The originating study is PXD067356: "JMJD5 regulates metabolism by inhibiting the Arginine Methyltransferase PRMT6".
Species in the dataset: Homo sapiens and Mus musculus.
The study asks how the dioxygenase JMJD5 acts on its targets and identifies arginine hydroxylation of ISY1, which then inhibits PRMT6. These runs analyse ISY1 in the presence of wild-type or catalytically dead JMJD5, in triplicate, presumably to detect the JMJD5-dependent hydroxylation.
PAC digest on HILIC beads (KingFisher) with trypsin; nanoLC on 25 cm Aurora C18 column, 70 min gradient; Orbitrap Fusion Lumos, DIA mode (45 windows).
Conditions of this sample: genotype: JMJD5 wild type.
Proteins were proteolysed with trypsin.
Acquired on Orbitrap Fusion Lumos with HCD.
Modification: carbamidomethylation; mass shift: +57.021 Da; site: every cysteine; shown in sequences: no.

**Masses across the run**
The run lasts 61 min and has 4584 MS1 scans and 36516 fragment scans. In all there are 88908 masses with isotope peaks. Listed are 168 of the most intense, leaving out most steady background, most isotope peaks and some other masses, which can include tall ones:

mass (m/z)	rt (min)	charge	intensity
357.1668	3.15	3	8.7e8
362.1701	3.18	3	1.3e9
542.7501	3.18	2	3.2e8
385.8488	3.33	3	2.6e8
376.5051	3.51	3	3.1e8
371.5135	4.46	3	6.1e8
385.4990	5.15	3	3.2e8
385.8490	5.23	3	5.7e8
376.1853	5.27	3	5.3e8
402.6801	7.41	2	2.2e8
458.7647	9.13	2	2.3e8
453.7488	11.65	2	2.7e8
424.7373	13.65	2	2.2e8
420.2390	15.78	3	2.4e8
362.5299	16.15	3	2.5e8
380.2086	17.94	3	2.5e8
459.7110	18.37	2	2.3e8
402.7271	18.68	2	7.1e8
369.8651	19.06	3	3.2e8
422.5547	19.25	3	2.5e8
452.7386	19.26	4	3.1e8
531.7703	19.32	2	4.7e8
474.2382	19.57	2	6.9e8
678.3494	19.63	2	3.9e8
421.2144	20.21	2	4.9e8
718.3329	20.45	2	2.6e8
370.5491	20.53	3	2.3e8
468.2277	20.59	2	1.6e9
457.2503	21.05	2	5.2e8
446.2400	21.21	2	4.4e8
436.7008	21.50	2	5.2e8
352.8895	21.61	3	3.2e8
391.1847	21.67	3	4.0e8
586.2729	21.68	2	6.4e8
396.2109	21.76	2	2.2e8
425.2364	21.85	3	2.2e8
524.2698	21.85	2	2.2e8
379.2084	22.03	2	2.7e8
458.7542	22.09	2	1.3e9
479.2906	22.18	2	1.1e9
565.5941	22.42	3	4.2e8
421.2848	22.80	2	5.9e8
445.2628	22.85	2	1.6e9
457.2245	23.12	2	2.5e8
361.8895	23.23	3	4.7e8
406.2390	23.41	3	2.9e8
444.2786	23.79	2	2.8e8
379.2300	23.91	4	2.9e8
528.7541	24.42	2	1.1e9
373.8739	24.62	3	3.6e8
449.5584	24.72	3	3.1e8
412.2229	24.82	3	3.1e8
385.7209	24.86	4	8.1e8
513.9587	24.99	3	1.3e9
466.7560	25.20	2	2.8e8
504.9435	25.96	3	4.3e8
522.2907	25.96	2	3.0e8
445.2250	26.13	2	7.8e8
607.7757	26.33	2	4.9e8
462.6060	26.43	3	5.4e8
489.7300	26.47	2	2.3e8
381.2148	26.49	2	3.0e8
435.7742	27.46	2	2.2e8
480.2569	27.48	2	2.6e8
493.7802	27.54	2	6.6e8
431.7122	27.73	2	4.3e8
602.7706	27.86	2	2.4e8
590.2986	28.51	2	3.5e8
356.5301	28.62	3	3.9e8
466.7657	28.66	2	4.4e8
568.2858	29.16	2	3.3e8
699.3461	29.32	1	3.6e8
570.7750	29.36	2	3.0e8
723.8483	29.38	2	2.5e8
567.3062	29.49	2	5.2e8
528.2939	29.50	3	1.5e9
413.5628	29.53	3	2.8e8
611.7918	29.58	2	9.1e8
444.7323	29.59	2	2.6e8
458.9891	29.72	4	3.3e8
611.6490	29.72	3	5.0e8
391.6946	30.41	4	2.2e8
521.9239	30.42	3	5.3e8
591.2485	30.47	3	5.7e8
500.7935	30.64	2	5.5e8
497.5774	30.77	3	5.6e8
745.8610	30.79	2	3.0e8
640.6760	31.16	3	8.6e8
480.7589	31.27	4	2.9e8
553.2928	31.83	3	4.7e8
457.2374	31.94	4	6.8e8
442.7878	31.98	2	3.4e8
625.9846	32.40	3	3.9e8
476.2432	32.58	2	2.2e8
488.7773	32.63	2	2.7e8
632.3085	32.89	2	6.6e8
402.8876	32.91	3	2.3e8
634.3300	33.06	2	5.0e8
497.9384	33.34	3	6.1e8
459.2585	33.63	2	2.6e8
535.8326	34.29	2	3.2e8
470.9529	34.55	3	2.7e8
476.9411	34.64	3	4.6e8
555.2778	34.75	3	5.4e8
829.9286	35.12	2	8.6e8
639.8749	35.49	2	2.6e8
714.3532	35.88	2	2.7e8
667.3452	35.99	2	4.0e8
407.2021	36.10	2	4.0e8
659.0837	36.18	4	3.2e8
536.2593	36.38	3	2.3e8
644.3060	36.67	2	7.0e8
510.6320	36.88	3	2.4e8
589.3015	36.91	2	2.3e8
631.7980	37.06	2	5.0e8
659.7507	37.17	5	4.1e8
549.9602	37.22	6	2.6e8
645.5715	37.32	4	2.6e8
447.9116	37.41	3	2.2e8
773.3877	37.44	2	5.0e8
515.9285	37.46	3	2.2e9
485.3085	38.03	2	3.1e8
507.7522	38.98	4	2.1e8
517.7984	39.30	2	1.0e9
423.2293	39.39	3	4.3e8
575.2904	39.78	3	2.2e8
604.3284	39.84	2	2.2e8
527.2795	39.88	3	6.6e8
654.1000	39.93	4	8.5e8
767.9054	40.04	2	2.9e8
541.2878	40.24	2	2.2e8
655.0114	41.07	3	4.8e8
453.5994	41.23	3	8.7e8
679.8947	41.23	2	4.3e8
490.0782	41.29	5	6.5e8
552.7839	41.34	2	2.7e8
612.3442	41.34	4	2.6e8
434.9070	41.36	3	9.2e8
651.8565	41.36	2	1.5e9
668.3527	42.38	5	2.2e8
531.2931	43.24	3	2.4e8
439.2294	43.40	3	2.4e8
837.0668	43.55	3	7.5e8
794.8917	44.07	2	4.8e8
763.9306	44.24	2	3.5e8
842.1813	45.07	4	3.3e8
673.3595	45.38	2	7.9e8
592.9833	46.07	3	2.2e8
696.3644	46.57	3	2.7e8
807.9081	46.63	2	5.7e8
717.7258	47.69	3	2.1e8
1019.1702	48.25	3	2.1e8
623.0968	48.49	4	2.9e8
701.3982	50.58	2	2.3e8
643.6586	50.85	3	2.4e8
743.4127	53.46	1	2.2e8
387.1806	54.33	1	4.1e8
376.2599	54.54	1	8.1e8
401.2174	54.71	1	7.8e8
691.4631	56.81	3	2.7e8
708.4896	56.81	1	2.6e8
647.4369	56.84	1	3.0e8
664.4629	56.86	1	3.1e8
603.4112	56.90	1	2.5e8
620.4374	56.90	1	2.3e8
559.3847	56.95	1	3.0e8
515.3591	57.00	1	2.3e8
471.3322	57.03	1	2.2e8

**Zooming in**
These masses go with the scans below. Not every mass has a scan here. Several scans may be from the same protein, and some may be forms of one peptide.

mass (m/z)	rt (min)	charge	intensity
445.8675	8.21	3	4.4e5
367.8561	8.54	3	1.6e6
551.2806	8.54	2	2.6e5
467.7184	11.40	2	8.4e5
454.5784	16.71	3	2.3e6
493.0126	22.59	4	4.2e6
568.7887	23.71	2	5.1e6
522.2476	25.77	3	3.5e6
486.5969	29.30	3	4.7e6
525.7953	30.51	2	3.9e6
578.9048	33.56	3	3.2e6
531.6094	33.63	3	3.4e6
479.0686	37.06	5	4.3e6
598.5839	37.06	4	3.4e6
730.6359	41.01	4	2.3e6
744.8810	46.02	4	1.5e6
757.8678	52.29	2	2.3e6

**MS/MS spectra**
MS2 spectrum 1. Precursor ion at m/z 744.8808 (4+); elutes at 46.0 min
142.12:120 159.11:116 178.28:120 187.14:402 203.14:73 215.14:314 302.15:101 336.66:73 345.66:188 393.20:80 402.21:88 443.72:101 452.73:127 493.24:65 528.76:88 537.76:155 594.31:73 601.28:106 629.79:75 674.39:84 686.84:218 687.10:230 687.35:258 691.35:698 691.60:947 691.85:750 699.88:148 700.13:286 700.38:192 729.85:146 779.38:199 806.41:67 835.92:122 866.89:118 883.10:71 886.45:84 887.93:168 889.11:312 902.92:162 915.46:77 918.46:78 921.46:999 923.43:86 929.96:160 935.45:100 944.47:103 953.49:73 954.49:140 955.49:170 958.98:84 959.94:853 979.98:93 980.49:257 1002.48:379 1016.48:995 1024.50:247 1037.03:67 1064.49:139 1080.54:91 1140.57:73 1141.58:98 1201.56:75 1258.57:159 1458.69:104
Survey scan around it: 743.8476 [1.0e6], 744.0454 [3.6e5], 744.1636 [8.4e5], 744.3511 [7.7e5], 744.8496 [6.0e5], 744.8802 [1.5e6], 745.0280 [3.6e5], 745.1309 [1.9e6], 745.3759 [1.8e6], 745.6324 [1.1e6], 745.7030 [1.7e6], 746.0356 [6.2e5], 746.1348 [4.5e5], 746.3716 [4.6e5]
Peptide matches:
- ITPPSSPHSLTSTLVSLGHEEALEMAGSK: 99%
Annotation:
y_5: 493.24
y_8: 806.41
y_9: 935.45
y_10: 1064.49
y_11: 1201.56
y_11²⁺: 601.28
y_12: 1258.57
y_12²⁺: 629.79
y_14: 1458.69
y_14²⁺: 729.85
y_15²⁺: 779.38
y_16²⁺: 835.92
y_17²⁺: 886.45
y_18²⁺: 929.96
y_19²⁺: 980.49
y_20²⁺: 1037.03
y_21²⁺: 1080.54
y_26³⁺: 889.11
y_27³⁺: 921.46
y_27⁴⁺: 691.35
b_2: 215.14
b_9²⁺: 452.73
b_9-H2O²⁺: 443.72
b_12-H2O²⁺: 594.31
a_2: 187.14
y_27⁴⁺ 13C: 691.60
y_27⁴⁺ 13C2: 691.85

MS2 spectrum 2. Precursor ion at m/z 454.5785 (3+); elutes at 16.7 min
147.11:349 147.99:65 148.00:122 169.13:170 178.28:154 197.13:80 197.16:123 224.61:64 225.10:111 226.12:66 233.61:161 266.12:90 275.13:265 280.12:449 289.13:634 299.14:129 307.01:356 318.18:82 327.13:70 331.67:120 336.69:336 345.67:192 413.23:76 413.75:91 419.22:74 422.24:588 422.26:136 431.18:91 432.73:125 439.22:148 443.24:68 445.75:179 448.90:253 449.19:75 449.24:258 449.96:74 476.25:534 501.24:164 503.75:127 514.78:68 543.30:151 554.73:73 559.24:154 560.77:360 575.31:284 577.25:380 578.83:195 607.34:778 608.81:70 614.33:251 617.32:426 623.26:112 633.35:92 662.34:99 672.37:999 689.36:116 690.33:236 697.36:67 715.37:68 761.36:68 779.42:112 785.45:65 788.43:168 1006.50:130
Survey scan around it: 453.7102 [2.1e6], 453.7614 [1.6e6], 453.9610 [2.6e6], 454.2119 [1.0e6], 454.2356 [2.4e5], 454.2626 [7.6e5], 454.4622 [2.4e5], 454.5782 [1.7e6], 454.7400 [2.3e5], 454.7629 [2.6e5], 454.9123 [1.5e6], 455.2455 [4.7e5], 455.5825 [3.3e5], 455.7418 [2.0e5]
Peptide matches:
- KLNSMVERQEK: 99%
Annotation:
y_1: 147.11
y_5: 689.36
y_6: 788.43
y_8: 1006.50
y_8²⁺: 503.75
y_9²⁺: 560.77
y_10²⁺: 617.32
y_10-NH3²⁺: 608.81
precursor-NH3³⁺: 448.90
precursor-NH3³⁺ 13C: 449.24
Looks chimeric with: HSHSQLPVGTGNK, 3+, precursor 454.57. Ions: b_2 225.10, y_3 318.18, y_4 419.22, b_4 449.19, y_5 476.25, y_6 575.31, b_5 577.25, y_7 672.37, b_6 690.33, y_8 785.45

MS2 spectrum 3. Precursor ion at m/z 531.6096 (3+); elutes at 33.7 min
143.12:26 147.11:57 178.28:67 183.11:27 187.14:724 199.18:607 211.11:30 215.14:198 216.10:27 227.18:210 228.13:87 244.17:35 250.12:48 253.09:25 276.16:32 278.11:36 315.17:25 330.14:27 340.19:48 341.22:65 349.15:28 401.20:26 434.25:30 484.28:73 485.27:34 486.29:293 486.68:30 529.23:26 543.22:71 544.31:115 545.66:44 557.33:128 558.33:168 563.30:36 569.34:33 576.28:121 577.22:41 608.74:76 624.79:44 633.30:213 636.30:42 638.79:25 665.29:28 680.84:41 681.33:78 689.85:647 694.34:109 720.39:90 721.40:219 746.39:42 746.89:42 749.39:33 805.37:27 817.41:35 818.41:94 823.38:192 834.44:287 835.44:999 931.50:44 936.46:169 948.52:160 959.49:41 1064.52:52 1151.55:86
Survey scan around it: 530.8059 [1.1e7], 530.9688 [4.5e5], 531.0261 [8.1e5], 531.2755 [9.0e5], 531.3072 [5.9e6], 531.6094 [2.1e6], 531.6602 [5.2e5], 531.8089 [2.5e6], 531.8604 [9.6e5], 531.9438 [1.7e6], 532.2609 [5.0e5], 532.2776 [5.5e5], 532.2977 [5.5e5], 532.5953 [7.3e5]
Peptide matches:
- TLLNSQLEMERMK: 99%
Annotation:
y_1: 147.11
y_3: 434.25
y_4: 563.30
y_5: 694.34
y_6: 823.38
y_7: 936.46
y_8: 1064.52
y_9: 1151.55
y_9²⁺: 576.28
y_10²⁺: 633.30
y_11²⁺: 689.85
y_12²⁺: 746.39
b_2: 215.14
y_6-H2O: 805.37
y_10-NH3²⁺: 624.79
y_11-H2O²⁺: 680.84
y_11-NH3²⁺: 681.33
a_2: 187.14
internal LNS: 315.17
internal NSQ: 330.14
y_12²⁺ 13C: 746.89
Looks chimeric with: LLNYAPLEK, 2+, precursor 530.81. Ions: b_2 227.18, y_2 276.16, b_3 341.22, y_4 486.29, y_5 557.33, y_6 720.39, y_7 834.44

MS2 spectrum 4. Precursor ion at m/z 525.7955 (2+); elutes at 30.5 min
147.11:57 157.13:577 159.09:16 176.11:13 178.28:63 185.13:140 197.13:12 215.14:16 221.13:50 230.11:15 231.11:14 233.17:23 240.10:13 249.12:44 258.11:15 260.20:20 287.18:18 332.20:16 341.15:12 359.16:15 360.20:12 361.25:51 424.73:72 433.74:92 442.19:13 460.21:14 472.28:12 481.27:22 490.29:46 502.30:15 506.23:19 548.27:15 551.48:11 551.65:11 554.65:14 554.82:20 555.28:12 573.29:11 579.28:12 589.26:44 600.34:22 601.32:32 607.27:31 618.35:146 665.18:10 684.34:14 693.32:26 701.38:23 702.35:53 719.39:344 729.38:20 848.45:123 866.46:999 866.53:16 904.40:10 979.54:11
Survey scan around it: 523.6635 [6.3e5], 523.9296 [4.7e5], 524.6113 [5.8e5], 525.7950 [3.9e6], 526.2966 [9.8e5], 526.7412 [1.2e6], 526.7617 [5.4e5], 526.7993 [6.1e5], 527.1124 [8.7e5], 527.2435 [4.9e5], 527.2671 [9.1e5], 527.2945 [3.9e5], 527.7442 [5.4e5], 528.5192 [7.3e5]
Peptide matches:
- AIFTQETIK: 99%
Annotation:
y_1: 147.11
y_2: 260.20
y_3: 361.25
y_4: 490.29
y_5: 618.35
y_6: 719.39
y_6²⁺: 360.20
y_7: 866.46
y_7²⁺: 433.74
y_8: 979.54
b_2: 185.13
b_3: 332.20
y_4-H2O: 472.28
y_5-H2O: 600.34
y_5-NH3: 601.32
y_6-H2O: 701.38
y_7-H2O: 848.45
y_7-H2O²⁺: 424.73
y_8-H2O²⁺: 481.27
a_2: 157.13
internal TI-H2O: 197.13
internal TI: 215.14
internal FT-CO: 221.13
internal TQ: 230.11
internal FT-H2O: 231.11
internal QE-H2O: 240.10
internal FT: 249.12
internal QE: 258.11
internal TQE-H2O: 341.15
internal TQE: 359.16
internal TQET: 460.21
internal FTQE: 506.23

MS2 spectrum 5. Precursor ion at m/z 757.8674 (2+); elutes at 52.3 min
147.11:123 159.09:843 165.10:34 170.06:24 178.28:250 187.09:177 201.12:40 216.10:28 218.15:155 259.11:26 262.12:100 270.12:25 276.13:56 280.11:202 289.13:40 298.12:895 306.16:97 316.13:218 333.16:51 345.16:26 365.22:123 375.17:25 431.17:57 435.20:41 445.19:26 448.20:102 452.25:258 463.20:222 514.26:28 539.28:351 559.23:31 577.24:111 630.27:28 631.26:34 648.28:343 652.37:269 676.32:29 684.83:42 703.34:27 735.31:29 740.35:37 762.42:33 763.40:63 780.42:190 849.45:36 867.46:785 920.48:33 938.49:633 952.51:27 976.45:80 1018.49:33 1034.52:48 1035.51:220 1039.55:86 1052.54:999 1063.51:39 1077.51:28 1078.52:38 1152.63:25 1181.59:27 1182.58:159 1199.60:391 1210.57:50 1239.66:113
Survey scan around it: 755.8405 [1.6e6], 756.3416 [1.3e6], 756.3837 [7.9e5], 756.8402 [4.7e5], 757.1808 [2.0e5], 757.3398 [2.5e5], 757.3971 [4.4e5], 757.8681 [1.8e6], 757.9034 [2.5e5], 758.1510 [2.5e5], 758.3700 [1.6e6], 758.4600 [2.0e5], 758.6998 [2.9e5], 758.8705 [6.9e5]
Peptide matches:
- (ac)-SWFNASQLSSFAK: 99%
Annotation:
y_1: 147.11
y_2: 218.15
y_3: 365.22
y_4: 452.25
y_5: 539.28
y_6: 652.37
y_7: 780.42
y_8: 867.46
y_9: 938.49
y_10: 1052.54
y_11: 1199.60
b_2: 316.13
b_3: 463.20
b_4: 577.24
b_5: 648.28
b_6: 735.31
b_8: 976.45
y_2-NH3: 201.12
y_7-H2O: 762.42
y_7-NH3: 763.40
y_8-H2O: 849.45
y_9-H2O: 920.48
y_10-H2O: 1034.52
y_10-NH3: 1035.51
y_11-H2O: 1181.59
y_11-NH3: 1182.58
y_12-NH3²⁺: 684.83
b_2-H2O: 298.12
b_3-H2O: 445.19
b_4-H2O: 559.23
b_5-H2O: 630.27
b_5-NH3: 631.26
a_3: 435.20
internal SQ: 216.10
internal FN: 262.12
internal FNA: 333.16
internal WFN: 448.20
Imm-W: 159.09

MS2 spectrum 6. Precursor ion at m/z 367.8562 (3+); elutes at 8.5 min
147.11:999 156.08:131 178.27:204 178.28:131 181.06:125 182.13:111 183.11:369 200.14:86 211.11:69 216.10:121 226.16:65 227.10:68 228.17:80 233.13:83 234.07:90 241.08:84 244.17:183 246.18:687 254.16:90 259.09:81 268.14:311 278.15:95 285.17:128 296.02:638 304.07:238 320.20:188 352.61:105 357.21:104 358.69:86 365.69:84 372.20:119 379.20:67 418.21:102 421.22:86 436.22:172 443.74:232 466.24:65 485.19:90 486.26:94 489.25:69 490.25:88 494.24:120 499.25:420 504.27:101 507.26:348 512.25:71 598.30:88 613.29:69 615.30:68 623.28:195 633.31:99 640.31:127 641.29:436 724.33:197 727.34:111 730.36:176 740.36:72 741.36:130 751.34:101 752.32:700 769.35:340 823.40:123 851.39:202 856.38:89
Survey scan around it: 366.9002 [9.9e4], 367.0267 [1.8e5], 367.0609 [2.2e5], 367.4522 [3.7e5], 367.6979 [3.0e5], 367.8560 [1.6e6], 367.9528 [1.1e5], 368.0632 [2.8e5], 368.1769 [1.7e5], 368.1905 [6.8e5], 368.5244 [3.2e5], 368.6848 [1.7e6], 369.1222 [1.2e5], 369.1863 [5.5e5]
Peptide matches:
- SQRPEEEVK: 99%
Annotation:
y_1: 147.11
y_2: 246.18
y_4: 504.27
y_5: 633.31
y_6: 730.36
y_6²⁺: 365.69
y_7²⁺: 443.74
b_2: 216.10
b_3: 372.20
b_5: 598.30
b_6: 727.34
b_7: 856.38
y_2-H2O: 228.17
y_3-H2O: 357.21
y_4-H2O: 486.26
y_5-H2O: 615.30
y_8-NH3²⁺: 499.25
internal PEEE: 485.19
internal RPEE: 512.25

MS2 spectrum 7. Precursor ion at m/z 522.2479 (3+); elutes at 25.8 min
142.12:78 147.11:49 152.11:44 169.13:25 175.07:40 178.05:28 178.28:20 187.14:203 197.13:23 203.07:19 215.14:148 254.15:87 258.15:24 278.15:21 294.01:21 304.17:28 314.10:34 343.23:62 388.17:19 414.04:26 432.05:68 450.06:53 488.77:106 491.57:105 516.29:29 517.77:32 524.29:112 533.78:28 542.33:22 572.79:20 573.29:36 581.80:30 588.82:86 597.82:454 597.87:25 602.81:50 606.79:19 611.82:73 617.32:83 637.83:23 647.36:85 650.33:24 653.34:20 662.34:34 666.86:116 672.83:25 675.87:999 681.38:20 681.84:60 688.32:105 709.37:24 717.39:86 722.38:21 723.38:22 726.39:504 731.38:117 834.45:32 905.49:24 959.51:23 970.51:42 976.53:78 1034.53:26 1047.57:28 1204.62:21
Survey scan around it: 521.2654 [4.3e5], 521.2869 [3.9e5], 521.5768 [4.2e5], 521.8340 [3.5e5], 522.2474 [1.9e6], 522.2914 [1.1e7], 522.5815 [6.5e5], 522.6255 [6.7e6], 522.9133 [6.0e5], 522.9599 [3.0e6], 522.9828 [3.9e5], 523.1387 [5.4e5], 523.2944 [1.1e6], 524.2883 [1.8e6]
Peptide matches:
- DSEAQEAALSREMK: 90%
Annotation:
y_1: 147.11
y_2: 278.15
y_5: 650.33
y_7: 834.45
y_8: 905.49
y_9: 1034.53
y_9²⁺: 517.77
y_10²⁺: 581.80
y_11²⁺: 617.32
y_12²⁺: 681.84
b_2: 203.07
y_10-H2O²⁺: 572.79
y_10-NH3²⁺: 573.29
y_12-H2O²⁺: 672.83
b_3-H2O: 314.10
a_2: 175.07

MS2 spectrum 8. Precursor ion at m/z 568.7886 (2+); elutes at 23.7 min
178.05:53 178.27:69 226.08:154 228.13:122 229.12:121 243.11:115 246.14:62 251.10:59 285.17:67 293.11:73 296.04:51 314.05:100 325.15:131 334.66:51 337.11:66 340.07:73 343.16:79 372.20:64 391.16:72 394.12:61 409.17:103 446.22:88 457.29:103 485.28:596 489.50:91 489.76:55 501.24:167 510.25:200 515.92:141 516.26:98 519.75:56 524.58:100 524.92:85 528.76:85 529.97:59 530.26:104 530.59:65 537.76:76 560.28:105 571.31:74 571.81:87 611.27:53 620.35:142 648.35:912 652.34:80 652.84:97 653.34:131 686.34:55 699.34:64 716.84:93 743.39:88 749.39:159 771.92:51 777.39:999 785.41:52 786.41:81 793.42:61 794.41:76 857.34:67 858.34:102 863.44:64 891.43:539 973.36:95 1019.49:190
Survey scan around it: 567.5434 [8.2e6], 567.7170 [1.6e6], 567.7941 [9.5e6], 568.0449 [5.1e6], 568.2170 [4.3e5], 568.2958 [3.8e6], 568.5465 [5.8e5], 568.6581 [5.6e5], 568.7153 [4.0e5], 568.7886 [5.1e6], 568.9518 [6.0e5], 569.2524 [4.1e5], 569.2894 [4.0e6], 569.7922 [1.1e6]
Peptide matches:
- RQSLYENQV: 99%
Annotation:
y_2: 246.14
b_2: 285.17
b_3: 372.20
b_4: 485.28
b_5: 648.35
b_6: 777.39
b_7: 891.43
b_7²⁺: 446.22
b_8: 1019.49
b_8²⁺: 510.25
y_2-H2O: 228.13
y_2-NH3: 229.12
y_3-NH3: 343.16
b_8-H2O²⁺: 501.24
a_4: 457.29
a_5: 620.35
a_6: 749.39
a_7: 863.44
precursor-NH3²⁺: 560.28
internal NQ: 243.11
internal YE: 293.11

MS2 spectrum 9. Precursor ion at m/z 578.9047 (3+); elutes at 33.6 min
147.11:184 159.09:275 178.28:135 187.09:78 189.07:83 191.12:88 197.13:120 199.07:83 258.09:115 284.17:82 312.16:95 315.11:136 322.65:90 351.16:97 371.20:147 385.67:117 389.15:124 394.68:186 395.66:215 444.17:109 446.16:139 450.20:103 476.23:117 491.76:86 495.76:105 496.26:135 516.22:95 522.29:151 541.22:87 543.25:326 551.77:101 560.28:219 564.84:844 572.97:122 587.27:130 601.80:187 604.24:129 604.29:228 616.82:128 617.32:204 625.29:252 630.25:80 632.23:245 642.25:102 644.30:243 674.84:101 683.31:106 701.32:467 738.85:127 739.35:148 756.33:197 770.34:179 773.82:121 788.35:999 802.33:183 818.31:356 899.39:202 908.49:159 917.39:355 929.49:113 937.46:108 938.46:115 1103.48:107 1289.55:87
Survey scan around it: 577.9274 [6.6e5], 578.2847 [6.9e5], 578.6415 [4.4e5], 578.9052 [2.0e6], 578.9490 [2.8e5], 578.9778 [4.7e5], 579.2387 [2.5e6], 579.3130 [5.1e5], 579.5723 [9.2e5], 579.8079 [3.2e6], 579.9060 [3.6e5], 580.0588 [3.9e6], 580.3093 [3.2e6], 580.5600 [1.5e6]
Peptide matches:
- MGPCWWESGTGDSHK: 99%
Annotation:
y_1: 147.11
y_2: 284.17
y_3: 371.20
y_5: 543.25
y_6: 644.30
y_6²⁺: 322.65
y_7: 701.32
y_7²⁺: 351.16
y_8: 788.35
y_8²⁺: 394.68
y_9: 917.39
y_10: 1103.48
y_11: 1289.55
y_13²⁺: 773.82
y_13³⁺: 516.22
y_14²⁺: 802.33
b_2: 189.07
b_4: 446.16
b_5: 632.23
b_6: 818.31
y_7-H2O: 683.31
y_8-H2O: 770.34
y_8-H2O²⁺: 385.67
y_9-H2O: 899.39
y_9-H2O²⁺: 450.20
a_5: 604.24
internal PC: 258.09
internal GPC: 315.11
internal PCW: 444.17
internal PCWW: 630.25
Imm-W: 159.09

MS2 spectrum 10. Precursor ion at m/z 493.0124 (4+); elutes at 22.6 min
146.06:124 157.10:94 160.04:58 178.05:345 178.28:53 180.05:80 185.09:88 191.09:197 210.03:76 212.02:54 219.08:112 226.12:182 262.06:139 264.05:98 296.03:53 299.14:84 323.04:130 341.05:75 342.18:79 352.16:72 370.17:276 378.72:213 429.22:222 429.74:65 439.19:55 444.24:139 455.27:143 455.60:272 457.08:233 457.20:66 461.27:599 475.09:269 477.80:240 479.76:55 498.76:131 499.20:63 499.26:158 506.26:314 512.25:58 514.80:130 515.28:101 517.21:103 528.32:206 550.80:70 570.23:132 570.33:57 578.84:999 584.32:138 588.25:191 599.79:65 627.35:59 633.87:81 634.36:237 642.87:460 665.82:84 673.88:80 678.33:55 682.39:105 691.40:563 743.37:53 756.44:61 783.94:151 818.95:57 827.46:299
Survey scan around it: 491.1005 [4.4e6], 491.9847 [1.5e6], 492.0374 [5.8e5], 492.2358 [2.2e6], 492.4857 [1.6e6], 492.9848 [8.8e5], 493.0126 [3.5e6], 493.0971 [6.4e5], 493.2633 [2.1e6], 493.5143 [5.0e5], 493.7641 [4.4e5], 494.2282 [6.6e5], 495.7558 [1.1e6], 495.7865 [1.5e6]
Peptide matches:
- MSPSGGAPQTTPTLRSRPK: 99%
Annotation:
y_8²⁺: 477.80
y_9²⁺: 528.32
y_10²⁺: 578.84
y_11²⁺: 642.87
y_12²⁺: 691.40
y_12³⁺: 461.27
y_15²⁺: 783.94
y_16²⁺: 827.46
y_17³⁺: 584.32
b_2: 219.08
b_6: 517.21
b_7: 588.25
y_10-NH3²⁺: 570.33
y_11-H2O²⁺: 633.87
y_11-NH3²⁺: 634.36
y_12-H2O²⁺: 682.39
y_16-NH3²⁺: 818.95
b_6-H2O: 499.20
b_7-H2O: 570.23
a_2: 191.09
internal SP-CO: 157.10
internal SP: 185.09
internal PQ: 226.12
internal PSGG: 299.14
internal PSGGA: 370.17

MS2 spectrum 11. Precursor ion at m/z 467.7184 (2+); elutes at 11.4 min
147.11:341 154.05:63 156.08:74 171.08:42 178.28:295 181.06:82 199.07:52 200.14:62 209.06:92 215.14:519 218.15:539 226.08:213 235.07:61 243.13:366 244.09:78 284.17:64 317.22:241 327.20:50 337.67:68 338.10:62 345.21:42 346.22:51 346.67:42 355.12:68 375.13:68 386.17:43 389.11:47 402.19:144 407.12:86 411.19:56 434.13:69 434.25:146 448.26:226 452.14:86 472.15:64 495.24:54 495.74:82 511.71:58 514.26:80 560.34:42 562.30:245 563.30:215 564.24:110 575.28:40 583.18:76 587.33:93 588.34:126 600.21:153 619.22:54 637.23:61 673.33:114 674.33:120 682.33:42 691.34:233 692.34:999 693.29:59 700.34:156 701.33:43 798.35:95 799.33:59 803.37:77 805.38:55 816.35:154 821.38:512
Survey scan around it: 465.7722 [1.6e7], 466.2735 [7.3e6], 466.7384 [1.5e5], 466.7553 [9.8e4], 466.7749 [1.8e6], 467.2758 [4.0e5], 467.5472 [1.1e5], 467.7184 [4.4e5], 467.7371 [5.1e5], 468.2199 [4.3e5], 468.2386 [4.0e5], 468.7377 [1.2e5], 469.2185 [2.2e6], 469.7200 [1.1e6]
Peptide matches:
- ENENMVAK: 99%
Annotation:
y_1: 147.11
y_2: 218.15
y_3: 317.22
y_4: 448.26
y_5: 562.30
y_6: 691.34
y_7: 805.38
b_2: 244.09
y_2-H2O: 200.14
y_6-H2O: 673.33
b_2-H2O: 226.08
b_3-H2O: 355.12
b_5-H2O: 600.21
internal ENM: 375.13

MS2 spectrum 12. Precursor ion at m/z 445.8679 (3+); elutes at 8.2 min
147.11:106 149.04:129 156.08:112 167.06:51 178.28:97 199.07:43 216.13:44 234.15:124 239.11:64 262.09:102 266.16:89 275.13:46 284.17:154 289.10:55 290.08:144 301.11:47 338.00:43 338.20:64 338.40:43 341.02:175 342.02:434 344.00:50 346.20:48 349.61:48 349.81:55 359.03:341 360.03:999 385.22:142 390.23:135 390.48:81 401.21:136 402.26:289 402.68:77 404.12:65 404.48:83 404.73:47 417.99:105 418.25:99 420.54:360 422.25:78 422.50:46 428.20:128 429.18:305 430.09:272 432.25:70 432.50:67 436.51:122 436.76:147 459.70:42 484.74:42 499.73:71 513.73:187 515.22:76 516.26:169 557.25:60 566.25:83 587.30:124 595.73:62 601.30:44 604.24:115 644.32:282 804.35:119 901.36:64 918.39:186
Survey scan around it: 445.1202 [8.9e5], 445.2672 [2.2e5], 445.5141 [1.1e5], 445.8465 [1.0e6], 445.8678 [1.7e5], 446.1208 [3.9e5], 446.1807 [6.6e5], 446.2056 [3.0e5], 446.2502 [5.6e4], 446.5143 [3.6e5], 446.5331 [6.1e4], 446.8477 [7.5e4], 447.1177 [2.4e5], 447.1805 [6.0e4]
Peptide matches: no confident match
Several fragments fit a peptide of similar m/z: GACENCGAMTHK, 3+, precursor 445.85. Ions: y_1 147.11, y_2 284.17, b_3 289.10, y_3 385.22, y_4 516.26, y_5 587.30, y_6 644.32, y_7 804.35, y_8 918.39

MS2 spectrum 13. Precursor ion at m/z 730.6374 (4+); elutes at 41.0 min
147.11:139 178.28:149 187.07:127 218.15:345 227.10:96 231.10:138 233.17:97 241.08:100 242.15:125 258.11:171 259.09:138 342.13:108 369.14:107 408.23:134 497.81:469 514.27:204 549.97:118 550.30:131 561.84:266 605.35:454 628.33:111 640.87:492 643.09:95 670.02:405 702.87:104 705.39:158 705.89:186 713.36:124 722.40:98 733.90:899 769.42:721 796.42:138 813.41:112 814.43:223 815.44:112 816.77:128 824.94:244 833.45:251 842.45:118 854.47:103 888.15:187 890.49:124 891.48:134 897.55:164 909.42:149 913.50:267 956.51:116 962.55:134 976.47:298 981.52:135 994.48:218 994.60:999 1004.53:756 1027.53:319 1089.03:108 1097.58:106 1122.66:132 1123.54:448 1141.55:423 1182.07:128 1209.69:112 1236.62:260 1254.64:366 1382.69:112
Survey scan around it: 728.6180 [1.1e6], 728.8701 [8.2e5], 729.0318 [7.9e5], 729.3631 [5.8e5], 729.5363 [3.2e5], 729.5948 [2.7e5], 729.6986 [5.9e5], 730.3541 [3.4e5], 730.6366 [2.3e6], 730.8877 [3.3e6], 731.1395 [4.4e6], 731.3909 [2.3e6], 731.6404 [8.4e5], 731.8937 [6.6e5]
Peptide matches:
- EETLTRTYFLQAGEASGAPPARILEAK: 99%
Annotation:
y_1: 147.11
y_2: 218.15
y_8: 897.55
y_9: 994.60
y_9²⁺: 497.81
y_11: 1122.66
y_11²⁺: 561.84
y_12: 1209.69
y_12²⁺: 605.35
y_13²⁺: 640.87
y_14²⁺: 705.39
y_15²⁺: 733.90
y_16²⁺: 769.42
y_17²⁺: 833.45
b_2: 259.09
b_8: 994.48
b_9: 1141.55
b_10: 1254.64
b_11: 1382.69
y_17-NH3²⁺: 824.94
b_2-H2O: 241.08
b_3-H2O: 342.13
b_7-H2O: 813.41
b_8-H2O: 976.47
b_9-H2O: 1123.54
b_10-H2O: 1236.62
a_2: 231.10
internal GE: 187.07
internal LQ: 242.15
internal AGE: 258.11
y_14²⁺ 13C: 705.89

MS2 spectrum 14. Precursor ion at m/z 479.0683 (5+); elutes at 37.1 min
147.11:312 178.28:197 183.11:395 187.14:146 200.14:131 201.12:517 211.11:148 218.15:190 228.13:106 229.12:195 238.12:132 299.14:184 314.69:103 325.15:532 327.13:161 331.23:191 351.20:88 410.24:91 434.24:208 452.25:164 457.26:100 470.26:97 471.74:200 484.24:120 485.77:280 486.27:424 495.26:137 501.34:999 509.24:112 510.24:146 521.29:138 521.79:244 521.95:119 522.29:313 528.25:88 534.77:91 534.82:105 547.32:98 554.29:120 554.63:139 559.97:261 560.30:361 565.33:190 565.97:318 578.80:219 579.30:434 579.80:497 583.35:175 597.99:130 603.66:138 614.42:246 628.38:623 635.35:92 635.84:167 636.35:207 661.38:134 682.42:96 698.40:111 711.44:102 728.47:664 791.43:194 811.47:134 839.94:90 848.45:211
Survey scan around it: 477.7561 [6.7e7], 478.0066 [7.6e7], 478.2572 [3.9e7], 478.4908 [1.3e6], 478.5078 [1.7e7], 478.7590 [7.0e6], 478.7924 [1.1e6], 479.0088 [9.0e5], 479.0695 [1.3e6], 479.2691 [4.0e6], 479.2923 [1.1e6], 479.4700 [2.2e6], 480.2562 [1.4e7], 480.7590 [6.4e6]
Peptide matches:
- LGPTTLLNGELRPYHTPLRDK: 90%
Annotation:
y_1: 147.11
y_5: 628.38
y_5²⁺: 314.69
y_11²⁺: 698.40
y_13²⁺: 791.43
y_14²⁺: 848.45
y_14³⁺: 565.97
y_15³⁺: 603.66
b_5: 470.26
b_6: 583.35
y_14-NH3²⁺: 839.94
b_4-H2O: 351.20
b_5-H2O: 452.25
b_6-H2O: 565.33

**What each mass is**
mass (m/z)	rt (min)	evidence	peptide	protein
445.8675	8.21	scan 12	not assigned	-
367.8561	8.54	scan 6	SQRPEEEVK	TMF1
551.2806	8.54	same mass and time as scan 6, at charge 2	SQRPEEEVK	TMF1
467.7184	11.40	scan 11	ENENMVAK	TMF1
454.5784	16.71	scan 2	KLNSMVERQEK	TMF1
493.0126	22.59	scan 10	MSPSGGAPQTTPTLRSRPK	KIAA1671
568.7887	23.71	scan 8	RQSLYENQV	KIAA1671
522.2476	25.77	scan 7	DSEAQEAALSREMK	TMF1
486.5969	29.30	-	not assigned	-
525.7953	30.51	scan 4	AIFTQETIK	TMF1
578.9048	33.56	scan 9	MGPCWWESGTGDSHK	KIAA1671
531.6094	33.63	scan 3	TLLNSQLEMERMK	TMF1
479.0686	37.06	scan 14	LGPTTLLNGELRPYHTPLRDK	KIAA1671
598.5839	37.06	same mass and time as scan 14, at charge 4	LGPTTLLNGELRPYHTPLRDK	KIAA1671
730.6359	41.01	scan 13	EETLTRTYFLQAGEASGAPPARILEAK	KIAA1671
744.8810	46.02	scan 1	ITPPSSPHSLTSTLVSLGHEEALEMAGSK	KIAA1671
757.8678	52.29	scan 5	(ac)-SWFNASQLSSFAK	TMF1

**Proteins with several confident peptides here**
- Scans 1, 8, 9, 10, 13 and 14: 6 peptides of Uncharacterized protein KIAA1671 (KIAA1671, Q9BY89). These scans cover residues 25-51, 684-704, 1058-1086, 1153-1171, 1451-1465 and 1798-1806 of its 1806 residues.
- Scans 2, 3, 4, 5, 6, 7 and 11: 7 peptides of TATA element modulatory factor (TMF1, P82094). These scans cover residues 2-14, 122-130, 585-592, 627-637, 678-691, 889-901 and 909-917 of its 1093 residues.